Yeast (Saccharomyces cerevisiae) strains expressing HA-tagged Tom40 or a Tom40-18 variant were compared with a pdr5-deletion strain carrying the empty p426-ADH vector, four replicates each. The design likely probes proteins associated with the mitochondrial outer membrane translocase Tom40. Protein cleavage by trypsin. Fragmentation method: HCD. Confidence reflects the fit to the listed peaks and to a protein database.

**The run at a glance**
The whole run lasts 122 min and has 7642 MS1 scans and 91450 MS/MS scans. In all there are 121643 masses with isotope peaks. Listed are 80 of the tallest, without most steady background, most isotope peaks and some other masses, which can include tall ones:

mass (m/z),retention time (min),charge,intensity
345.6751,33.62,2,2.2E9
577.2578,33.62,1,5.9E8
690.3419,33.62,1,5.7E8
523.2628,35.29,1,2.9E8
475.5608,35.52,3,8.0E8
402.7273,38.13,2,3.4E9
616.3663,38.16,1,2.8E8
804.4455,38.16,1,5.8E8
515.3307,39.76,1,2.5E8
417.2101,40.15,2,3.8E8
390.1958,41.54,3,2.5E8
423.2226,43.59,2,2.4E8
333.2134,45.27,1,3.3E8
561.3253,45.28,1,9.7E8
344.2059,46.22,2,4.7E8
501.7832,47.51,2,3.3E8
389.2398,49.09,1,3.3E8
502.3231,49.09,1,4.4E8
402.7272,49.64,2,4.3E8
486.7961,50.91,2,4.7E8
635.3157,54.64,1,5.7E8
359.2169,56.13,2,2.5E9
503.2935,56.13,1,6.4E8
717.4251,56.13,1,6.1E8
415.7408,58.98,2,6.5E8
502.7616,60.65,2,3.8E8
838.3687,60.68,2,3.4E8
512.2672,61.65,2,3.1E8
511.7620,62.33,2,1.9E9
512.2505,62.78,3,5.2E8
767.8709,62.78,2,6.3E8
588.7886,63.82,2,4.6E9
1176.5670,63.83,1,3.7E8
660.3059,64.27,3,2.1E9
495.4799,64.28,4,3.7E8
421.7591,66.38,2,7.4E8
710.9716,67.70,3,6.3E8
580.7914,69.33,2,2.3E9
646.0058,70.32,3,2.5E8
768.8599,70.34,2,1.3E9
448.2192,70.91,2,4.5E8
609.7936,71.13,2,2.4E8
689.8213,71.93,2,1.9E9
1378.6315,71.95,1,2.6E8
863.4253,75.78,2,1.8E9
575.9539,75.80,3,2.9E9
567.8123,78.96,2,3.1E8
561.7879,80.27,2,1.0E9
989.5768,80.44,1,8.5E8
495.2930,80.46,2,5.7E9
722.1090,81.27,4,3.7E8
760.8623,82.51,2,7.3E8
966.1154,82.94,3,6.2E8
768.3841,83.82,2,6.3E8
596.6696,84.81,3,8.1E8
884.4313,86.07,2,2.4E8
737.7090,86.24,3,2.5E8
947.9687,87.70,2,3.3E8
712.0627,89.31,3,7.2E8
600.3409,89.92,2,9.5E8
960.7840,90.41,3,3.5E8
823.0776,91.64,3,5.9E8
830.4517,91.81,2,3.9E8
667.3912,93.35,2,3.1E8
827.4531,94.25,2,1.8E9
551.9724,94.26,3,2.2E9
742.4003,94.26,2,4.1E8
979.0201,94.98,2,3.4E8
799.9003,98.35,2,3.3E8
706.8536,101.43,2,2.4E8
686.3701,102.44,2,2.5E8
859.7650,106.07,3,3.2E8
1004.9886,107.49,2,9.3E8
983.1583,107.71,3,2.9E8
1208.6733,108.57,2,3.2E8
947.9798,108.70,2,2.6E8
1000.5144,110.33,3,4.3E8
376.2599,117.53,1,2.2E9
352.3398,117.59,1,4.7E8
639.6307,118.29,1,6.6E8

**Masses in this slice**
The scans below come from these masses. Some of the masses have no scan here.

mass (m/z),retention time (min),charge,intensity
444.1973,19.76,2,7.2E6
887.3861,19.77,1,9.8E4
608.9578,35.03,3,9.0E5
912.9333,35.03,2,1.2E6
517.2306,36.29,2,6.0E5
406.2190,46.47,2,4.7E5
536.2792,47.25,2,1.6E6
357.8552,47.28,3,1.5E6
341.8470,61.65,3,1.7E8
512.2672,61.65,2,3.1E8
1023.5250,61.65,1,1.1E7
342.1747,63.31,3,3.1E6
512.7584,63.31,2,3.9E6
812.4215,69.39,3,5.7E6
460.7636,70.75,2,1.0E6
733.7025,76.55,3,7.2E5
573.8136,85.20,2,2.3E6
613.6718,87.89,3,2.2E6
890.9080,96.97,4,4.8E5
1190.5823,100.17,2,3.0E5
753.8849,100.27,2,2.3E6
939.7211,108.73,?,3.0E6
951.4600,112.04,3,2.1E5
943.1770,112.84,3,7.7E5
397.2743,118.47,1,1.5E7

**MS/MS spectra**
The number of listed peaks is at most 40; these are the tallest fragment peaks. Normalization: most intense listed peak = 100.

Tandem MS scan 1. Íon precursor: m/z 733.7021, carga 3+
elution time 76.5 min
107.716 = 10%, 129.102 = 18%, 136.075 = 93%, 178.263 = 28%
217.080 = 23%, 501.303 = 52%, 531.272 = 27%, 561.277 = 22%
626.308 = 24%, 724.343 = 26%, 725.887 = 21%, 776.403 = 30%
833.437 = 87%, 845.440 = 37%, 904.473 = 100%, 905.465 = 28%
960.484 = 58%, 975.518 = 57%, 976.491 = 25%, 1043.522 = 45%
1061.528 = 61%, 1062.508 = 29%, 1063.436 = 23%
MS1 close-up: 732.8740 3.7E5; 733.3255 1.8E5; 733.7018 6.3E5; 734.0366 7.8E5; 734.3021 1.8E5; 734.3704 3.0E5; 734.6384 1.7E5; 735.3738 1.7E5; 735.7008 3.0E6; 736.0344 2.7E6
Fragment ions:
- y4, 501.303
- y7, 776.403
- y8, 833.437
- y9, 904.473
- y10, 975.518
- b7, 845.440
- b8, 960.484
- b9, 1061.528
- b9++, 531.272
- y1-H2O, 129.102
- y11-NH3++, 561.277
- b9-H2O, 1043.522
- internal DT, 217.080
- imm(Y), 136.075
Top candidate: REEIFGLDTYAAGSTSPKEK
How sure: fairly high, 90%

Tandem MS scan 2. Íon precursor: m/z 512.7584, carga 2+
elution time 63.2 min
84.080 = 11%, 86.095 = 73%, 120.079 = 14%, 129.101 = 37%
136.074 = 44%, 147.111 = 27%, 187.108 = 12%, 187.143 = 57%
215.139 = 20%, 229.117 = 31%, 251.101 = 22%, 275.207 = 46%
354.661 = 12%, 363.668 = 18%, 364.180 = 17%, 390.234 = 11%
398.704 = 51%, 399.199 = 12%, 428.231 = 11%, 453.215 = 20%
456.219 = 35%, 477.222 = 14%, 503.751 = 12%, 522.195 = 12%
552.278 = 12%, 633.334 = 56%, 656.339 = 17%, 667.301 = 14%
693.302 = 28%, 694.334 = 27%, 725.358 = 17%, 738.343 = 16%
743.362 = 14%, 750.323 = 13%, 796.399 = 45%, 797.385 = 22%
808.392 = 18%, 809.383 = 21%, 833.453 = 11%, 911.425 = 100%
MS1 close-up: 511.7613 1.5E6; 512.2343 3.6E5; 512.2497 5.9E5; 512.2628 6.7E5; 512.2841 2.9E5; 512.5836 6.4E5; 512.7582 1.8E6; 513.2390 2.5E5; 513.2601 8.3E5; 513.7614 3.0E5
Fragment ions:
- y1, 147.111
- y2, 275.207
- y3, 390.234
- y5, 633.334
- y6, 796.399
- y6++, 398.704
- y7, 911.425
- y7++, 456.219
- b2, 229.117
- b6, 750.323
- y1-H2O, 129.101
- a3, 364.180
- precursor-H2O++, 503.751
- internal N(deam)YGW, 522.195
- imm(K-NH3), 84.080
- imm(L/I), 86.095
- imm(Y), 136.074
Top candidate: LN(deam)YGWDKK
How sure: high, 99%

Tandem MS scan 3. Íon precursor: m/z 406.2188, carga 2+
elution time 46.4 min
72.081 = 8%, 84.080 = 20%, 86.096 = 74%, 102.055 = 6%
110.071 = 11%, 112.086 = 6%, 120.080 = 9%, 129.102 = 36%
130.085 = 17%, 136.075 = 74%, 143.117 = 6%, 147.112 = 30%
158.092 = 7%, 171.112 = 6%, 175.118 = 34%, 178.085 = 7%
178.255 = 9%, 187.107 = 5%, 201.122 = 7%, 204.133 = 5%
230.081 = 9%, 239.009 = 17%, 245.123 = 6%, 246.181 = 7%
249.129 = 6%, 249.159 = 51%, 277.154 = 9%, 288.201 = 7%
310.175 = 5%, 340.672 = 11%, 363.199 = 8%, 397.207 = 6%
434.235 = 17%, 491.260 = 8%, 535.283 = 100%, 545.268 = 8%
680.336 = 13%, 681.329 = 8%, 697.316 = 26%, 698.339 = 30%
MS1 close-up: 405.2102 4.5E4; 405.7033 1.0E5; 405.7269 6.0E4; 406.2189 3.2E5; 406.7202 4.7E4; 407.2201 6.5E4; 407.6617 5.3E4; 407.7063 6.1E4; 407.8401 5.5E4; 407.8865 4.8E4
Fragment ions:
- y1, 175.118
- y3, 363.199
- y4, 434.235
- y5, 535.283
- y6, 698.339
- b2, 277.154
- y1-NH3, 158.092
- y2-NH3, 245.123
- y6-H2O, 680.336
- y6-H2O++, 340.672
- a2, 249.159
- imm(L/I), 86.096
- imm(R-NH3), 112.086
- imm(Y), 136.075
Top candidate: LYTATSR
How sure: high, 99%

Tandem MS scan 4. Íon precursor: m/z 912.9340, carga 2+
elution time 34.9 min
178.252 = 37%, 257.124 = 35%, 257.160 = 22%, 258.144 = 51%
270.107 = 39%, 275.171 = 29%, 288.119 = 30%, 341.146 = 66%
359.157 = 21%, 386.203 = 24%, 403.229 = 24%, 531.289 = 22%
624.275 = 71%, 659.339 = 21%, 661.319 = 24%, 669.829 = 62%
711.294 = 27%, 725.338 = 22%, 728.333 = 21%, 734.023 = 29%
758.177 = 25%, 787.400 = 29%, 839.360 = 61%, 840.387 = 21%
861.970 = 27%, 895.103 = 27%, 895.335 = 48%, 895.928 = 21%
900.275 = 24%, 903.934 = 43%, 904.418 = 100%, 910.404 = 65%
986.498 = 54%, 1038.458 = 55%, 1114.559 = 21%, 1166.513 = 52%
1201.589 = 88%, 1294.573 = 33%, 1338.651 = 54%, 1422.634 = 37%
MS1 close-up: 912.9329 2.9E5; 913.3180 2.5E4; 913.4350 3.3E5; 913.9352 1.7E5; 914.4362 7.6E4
Fragment ions:
- y2, 275.171
- y3, 403.229
- y4, 531.289
- y5, 659.339
- y6, 787.400
- y8, 986.498
- y9, 1114.559
- y10, 1201.589
- y11, 1338.651
- y11++, 669.829
- b3, 288.119
- b4, 359.157
- b6, 624.275
- b8, 839.360
- b9, 910.404
- b10, 1038.458
- b11, 1166.513
- b12, 1294.573
- b13, 1422.634
- y2-H2O, 257.160
- y2-NH3, 258.144
- y3-NH3, 386.203
- y11-NH3++, 661.319
- y12-NH3++, 725.338
- b3-H2O, 270.107
- b4-H2O, 341.146
- precursor-H2O++, 903.934
- precursor-NH3++, 904.418
- internal QQ, 257.124
Top candidate: (ac)-SASAQHSQAQQQQQQK
How sure: high, 99%

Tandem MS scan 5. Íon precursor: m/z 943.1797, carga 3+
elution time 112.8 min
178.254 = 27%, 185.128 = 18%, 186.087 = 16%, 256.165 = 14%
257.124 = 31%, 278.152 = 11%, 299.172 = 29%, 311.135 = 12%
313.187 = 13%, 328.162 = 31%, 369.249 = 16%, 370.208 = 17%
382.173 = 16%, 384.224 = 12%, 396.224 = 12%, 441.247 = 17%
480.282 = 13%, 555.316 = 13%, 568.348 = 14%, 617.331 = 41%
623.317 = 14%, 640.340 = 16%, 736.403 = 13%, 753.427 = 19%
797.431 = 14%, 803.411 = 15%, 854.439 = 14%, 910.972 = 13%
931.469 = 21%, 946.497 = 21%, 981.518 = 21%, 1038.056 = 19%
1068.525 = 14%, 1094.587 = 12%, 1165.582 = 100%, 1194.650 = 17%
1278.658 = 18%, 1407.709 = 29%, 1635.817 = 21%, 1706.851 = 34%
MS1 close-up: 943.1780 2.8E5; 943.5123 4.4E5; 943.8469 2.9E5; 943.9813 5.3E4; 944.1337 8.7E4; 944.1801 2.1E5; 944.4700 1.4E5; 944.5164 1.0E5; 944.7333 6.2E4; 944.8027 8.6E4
Fragment ions:
- y2, 278.152
- y5, 617.331
- y6, 803.411
- y8, 931.469
- y9, 1068.525
- y10, 1165.582
- y11, 1278.658
- y12, 1407.709
- y14, 1635.817
- y15, 1706.851
- y18++, 981.518
- y19++, 1038.056
- y20++, 1094.587
- b2, 185.128
- b3, 299.172
- b4, 370.208
- b5, 441.247
- b7, 640.340
- b8, 753.427
- b7-NH3, 623.317
- b8-NH3, 736.403
- internal AN, 186.087
- internal IAA, 256.165
- internal ANA, 257.124
- internal AQL, 313.187
- internal ANAA, 328.162
- internal LIAA, 369.249
- internal AAQL, 384.224
Top candidate: IANAAAQLIAAIADIELPHGAWPELMK
How sure: high, 99%

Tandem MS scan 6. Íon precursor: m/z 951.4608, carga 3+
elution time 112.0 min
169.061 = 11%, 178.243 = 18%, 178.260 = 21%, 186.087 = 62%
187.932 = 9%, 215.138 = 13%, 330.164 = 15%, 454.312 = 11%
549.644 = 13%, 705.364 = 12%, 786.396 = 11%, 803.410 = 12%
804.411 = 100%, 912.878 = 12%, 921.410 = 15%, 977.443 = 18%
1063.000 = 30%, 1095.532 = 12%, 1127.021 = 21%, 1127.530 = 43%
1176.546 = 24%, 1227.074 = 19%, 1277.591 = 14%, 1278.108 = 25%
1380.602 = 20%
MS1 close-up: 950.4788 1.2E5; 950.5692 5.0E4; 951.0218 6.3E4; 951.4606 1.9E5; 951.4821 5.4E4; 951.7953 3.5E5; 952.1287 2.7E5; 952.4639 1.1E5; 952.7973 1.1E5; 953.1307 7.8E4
Fragment ions:
- y11, 1380.602
- y16++, 977.443
- y19++, 1127.021
- y20++, 1176.546
- y21++, 1227.074
- y22++, 1277.591
- b2, 186.087
- b8, 786.396
- b2-NH3, 169.061
- internal TVE, 330.164
- y19++ isotope, 1127.530
Top candidate: GQLTTVEGLLSEMIDDLSQDQEM(ox)RK
How sure: fairly high, 85%
Also possible: GQLTTVEGLLSEM(ox)IDDLSQDQEMRK (very low, 5%)
Too few site-determining ions to place the modification firmly.

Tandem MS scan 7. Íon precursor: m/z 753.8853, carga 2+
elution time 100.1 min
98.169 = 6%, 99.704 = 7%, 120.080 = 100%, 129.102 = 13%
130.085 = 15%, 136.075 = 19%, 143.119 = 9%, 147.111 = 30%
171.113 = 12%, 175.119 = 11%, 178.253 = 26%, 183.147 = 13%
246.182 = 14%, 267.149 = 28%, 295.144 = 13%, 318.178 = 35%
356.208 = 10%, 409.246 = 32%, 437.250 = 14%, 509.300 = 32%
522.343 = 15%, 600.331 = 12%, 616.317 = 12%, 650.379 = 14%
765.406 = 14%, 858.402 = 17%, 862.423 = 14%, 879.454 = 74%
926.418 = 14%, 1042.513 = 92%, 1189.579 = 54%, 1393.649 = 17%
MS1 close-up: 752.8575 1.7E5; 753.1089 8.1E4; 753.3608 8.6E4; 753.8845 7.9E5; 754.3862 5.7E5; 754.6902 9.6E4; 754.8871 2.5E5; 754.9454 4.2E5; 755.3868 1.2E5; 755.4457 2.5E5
Fragment ions:
- y1, 147.111
- y2, 246.182
- y3, 409.246
- y5, 650.379
- y6, 765.406
- y7, 879.454
- y8, 1042.513
- y9, 1189.579
- y11, 1393.649
- b2, 171.113
- b3, 318.178
- y1-H2O, 129.102
- y1-NH3, 130.085
- y7-NH3, 862.423
- a2, 143.119
- internal FF-CO, 267.149
- internal FF, 295.144
- imm(F), 120.080
- imm(Y), 136.075
Top candidate: LGFFYNDQLYVK
How sure: high, 99%

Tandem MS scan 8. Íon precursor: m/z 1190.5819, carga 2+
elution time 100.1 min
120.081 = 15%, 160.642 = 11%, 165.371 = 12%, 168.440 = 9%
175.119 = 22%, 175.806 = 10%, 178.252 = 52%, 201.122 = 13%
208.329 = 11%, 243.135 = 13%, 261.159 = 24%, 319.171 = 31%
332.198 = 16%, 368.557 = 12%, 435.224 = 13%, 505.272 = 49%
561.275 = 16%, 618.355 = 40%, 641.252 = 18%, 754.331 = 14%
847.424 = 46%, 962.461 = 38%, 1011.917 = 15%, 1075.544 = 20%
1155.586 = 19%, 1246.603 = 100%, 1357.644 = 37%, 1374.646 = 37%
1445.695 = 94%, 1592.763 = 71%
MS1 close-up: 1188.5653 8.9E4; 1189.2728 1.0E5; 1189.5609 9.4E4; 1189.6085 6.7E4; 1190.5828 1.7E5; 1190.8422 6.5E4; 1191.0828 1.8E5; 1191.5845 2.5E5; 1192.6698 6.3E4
Fragment ions:
- y1, 175.119
- y3, 319.171
- y5, 505.272
- y6, 618.355
- y8, 847.424
- y9, 962.461
- y10, 1075.544
- y12, 1246.603
- y13, 1374.646
- y14, 1445.695
- y15, 1592.763
- b2, 261.159
- b3, 332.198
- y13-NH3, 1357.644
- internal LS, 201.122
- imm(F), 120.081
Top candidate: LFANDNLFAQGNIDNDLSVSGR
How sure: high, 99%

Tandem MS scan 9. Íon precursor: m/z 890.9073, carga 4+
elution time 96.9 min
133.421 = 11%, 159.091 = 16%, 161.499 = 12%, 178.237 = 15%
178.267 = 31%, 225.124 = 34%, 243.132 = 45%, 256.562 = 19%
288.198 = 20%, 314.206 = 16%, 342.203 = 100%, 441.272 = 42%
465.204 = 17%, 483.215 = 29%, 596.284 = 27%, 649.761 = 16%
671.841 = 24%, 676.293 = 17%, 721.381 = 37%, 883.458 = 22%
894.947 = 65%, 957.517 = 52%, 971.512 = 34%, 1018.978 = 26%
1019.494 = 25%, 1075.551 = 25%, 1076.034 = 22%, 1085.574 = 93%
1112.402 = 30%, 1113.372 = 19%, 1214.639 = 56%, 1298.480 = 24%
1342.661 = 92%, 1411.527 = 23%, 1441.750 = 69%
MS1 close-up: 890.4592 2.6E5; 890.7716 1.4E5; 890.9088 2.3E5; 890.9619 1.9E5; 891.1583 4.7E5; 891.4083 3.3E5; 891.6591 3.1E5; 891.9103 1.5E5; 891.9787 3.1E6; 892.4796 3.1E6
Fragment ions:
- y17++, 894.947
- y19++, 1018.978
- y20++, 1075.551
- b10, 1112.402
- b11, 1298.480
- imm(W), 159.091
Top candidate: DM(ox)GGRDEGYDWLIM(ox)TPGVGLDDKGDALGQQYR
How sure: low, 60%

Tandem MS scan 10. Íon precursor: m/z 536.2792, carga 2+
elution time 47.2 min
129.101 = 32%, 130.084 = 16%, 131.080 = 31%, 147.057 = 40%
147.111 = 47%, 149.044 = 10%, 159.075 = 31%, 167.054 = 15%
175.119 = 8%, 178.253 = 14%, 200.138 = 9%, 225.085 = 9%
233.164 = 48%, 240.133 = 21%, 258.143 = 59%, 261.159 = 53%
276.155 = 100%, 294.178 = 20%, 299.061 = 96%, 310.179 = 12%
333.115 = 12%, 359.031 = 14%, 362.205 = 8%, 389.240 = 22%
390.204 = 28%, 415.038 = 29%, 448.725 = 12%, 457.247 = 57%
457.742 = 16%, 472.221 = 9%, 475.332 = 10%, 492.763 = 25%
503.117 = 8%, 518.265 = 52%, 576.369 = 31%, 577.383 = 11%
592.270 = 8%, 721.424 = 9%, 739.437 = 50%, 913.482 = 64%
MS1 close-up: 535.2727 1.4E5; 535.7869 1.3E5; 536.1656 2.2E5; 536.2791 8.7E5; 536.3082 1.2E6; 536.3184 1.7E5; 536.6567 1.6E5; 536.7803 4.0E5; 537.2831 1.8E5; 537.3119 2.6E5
Fragment ions:
- y1, 147.111
- y4, 475.332
- y5, 576.369
- y6, 739.437
- y7, 913.482
- y7++, 457.247
- y8++, 492.763
- b2, 159.075
- y1-H2O, 129.101
- y1-NH3, 130.084
- y6-H2O, 721.424
- y7-NH3++, 448.725
- a2, 131.080
Top candidate: SAC[+71.0371]YTSLKK
How sure: fairly high, 90%

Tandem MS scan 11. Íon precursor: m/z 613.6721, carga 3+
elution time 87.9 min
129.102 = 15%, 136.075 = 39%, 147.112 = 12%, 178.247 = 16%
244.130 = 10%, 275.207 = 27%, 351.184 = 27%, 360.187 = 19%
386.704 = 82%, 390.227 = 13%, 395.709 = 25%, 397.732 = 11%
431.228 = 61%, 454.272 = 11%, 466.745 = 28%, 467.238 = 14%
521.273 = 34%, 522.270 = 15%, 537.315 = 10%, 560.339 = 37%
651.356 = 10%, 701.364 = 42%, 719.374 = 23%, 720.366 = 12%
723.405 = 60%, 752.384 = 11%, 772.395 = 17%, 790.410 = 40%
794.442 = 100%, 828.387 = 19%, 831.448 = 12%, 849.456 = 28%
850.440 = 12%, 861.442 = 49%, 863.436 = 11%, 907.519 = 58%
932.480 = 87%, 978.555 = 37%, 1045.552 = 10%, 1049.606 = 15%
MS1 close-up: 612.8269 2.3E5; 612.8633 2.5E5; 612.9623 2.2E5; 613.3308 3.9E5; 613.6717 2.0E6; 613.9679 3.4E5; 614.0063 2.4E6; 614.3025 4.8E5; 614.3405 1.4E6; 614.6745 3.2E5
Fragment ions:
- y1, 147.112
- y6, 790.410
- y6++, 395.709
- y7, 861.442
- y7++, 431.228
- y8, 932.480
- y8++, 466.745
- y9, 1045.552
- b7, 794.442
- b8, 907.519
- b9, 978.555
- b10, 1049.606
- y1-H2O, 129.102
- y6-H2O, 772.395
- y6-H2O++, 386.704
- imm(Y), 136.075
Top candidate: YAVVITFLAASVYFFK
How sure: low, 45%

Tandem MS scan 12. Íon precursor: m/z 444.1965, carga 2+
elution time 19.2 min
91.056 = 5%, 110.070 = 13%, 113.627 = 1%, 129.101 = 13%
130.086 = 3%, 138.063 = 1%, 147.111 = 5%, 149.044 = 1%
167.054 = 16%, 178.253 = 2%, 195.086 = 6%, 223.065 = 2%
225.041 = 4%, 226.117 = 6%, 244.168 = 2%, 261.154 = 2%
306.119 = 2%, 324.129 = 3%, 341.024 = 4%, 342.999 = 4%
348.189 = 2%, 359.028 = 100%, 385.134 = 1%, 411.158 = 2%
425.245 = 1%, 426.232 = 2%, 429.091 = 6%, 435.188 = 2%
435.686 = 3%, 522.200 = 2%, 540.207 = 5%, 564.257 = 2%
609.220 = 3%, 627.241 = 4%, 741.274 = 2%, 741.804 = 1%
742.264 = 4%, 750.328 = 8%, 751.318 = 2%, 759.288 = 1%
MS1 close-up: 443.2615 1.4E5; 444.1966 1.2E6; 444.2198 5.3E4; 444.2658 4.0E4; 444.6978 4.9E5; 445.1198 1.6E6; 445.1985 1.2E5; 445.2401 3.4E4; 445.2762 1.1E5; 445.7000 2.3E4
Fragment ions:
- y1, 147.111
- y2, 261.154
- y3, 348.189
- y5, 564.257
- y7, 750.328
- b2, 195.086
- b3, 324.129
- b4, 411.158
- b5, 540.207
- b6, 627.241
- b7, 741.274
- y1-H2O, 129.101
- y1-NH3, 130.086
- b3-H2O, 306.119
- b5-H2O, 522.200
- b6-H2O, 609.220
- precursor-H2O++, 435.188
- precursor-NH3++, 435.686
- imm(H), 110.070
Top candidate: HGESESNK
How sure: high, 99%

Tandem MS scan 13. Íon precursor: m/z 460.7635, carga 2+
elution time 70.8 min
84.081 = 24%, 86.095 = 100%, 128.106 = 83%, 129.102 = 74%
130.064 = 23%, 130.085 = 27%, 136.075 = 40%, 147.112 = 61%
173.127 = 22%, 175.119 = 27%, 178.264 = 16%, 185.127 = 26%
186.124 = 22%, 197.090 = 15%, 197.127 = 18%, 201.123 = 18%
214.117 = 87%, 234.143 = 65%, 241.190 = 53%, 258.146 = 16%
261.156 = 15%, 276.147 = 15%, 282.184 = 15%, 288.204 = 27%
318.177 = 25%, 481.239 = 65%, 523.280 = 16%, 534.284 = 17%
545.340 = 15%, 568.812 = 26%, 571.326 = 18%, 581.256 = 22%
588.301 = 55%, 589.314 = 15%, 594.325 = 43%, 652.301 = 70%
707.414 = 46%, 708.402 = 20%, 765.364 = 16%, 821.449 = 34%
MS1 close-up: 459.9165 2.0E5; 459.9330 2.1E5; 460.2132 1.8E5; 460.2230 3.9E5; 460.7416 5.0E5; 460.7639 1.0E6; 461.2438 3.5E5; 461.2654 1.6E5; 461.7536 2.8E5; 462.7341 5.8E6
Fragment ions:
- y1, 147.112
- y2, 261.156
- y3, 318.177
- y4, 481.239
- y5, 594.325
- y6, 707.414
- y7, 821.449
- b2, 214.117
- y1-H2O, 129.102
- y1-NH3, 130.085
- b2-NH3, 197.090
- a2, 186.124
- imm(K-NH3), 84.081
- imm(L/I), 86.095
- imm(Y), 136.075
Top candidate: VNLLYGNK
How sure: high, 99%

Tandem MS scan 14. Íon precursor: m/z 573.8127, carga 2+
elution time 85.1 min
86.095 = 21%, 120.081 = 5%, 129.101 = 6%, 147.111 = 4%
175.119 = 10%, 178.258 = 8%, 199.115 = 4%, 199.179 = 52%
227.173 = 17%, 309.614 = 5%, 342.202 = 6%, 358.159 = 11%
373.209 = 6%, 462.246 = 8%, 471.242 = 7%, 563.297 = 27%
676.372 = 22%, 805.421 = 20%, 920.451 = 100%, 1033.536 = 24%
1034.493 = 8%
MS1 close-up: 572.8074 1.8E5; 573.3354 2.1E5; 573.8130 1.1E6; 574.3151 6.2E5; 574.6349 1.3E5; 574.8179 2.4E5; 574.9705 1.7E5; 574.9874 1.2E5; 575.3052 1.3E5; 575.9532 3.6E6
Fragment ions:
- y1, 175.119
- y3, 462.246
- y4, 563.297
- y5, 676.372
- y6, 805.421
- y7, 920.451
- y8, 1033.536
- b2, 227.173
- b3, 342.202
- b4, 471.242
- a2, 199.179
- internal LDE, 358.159
- imm(L/I), 86.095
Top candidate: ILDELTLC[+71.0371]R
How sure: fairly high, 90%

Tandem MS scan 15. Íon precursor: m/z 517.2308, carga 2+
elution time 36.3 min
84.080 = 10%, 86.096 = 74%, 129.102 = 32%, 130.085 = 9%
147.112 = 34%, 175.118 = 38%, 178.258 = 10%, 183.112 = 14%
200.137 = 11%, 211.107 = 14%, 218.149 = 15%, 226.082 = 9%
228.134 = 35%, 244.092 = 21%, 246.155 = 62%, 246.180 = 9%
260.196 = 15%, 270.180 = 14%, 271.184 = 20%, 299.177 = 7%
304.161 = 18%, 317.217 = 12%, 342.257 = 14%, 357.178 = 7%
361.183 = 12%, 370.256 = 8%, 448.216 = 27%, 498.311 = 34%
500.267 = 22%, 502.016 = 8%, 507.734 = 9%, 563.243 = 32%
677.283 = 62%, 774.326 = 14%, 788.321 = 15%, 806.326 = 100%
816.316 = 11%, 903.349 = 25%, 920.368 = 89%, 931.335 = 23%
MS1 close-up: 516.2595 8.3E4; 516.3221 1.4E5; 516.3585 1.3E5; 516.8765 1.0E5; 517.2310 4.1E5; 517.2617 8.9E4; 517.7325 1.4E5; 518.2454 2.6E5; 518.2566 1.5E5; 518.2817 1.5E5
Fragment ions:
- y1, 175.118
- y2, 246.155
- y3, 361.183
- y4, 448.216
- y5, 563.243
- y6, 677.283
- y7, 806.326
- y8, 920.368
- b2, 228.134
- b3, 357.178
- y8-NH3, 903.349
- b2-NH3, 211.107
- a2, 200.137
- internal NE-H2O, 226.082
- internal NE, 244.092
- imm(L/I), 86.096
Top candidate: INENDSDAR
How sure: high, 99%

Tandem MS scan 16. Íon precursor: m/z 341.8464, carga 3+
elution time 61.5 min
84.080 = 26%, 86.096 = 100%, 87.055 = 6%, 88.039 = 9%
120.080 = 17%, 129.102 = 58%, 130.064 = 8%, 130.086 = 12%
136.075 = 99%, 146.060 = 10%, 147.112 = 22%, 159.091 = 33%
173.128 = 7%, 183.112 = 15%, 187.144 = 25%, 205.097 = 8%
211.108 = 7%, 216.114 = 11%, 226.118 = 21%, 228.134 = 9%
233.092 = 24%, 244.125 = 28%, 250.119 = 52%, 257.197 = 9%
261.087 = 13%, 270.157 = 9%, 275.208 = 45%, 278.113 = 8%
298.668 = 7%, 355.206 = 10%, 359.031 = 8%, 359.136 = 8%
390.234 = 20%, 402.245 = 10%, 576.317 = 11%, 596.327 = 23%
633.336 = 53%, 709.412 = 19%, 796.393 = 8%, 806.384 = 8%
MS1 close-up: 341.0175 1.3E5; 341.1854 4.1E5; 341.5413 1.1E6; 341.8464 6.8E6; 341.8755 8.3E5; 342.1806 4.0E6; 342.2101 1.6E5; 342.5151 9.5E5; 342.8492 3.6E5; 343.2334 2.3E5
Compared with scan 2, the neutral mass is about 0.98 Da lighter. The peaks in common include scan 2's y1, y2, y3, y5 and y6. Shifted by that mass: that scan's b2 to 228.134.
Fragment ions:
- y1, 147.112
- y2, 275.208
- y3, 390.234
- y4, 576.317
- y5, 633.336
- y6, 796.393
- b2, 228.134
- y1-H2O, 129.102
- y1-NH3, 130.086
- y2-H2O, 257.197
- b2-NH3, 211.108
- internal NY-CO, 250.119
- internal NY, 278.113
- internal GWD, 359.136
- imm(K-NH3), 84.080
- imm(L/I), 86.096
- imm(N), 87.055
- imm(D), 88.039
- imm(Y), 136.075
- imm(W), 159.091
Top candidate: LNYGWDKK
How sure: high, 99%

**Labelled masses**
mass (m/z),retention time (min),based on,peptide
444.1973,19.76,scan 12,HGESESNK
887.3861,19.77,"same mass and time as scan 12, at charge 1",HGESESNK
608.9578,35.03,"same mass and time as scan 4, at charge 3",(ac)-SASAQHSQAQQQQQQK
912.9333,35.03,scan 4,(ac)-SASAQHSQAQQQQQQK
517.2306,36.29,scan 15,INENDSDAR
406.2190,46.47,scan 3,LYTATSR
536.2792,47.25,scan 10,SAC[+71.0371]YTSLKK
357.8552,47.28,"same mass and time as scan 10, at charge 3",SAC[+71.0371]YTSLKK
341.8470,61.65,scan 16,LNYGWDKK
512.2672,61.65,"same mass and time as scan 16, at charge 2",LNYGWDKK
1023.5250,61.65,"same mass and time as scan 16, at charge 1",LNYGWDKK
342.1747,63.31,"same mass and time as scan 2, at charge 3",LN(deam)YGWDKK
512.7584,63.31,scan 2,LN(deam)YGWDKK
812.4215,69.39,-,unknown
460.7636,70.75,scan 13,VNLLYGNK
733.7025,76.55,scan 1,REEIFGLDTYAAGSTSPKEK
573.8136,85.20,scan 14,ILDELTLC[+71.0371]R
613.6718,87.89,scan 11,YAVVITFLAASVYFFK (only a guess)
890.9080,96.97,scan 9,DM(ox)GGRDEGYDWLIM(ox)TPGVGLDDKGDALGQQYR (uncertain)
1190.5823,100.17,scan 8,LFANDNLFAQGNIDNDLSVSGR
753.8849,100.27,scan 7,LGFFYNDQLYVK
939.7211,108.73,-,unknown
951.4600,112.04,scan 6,GQLTTVEGLLSEMIDDLSQDQEM(ox)RK (site uncertain)
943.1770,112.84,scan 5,IANAAAQLIAAIADIELPHGAWPELMK
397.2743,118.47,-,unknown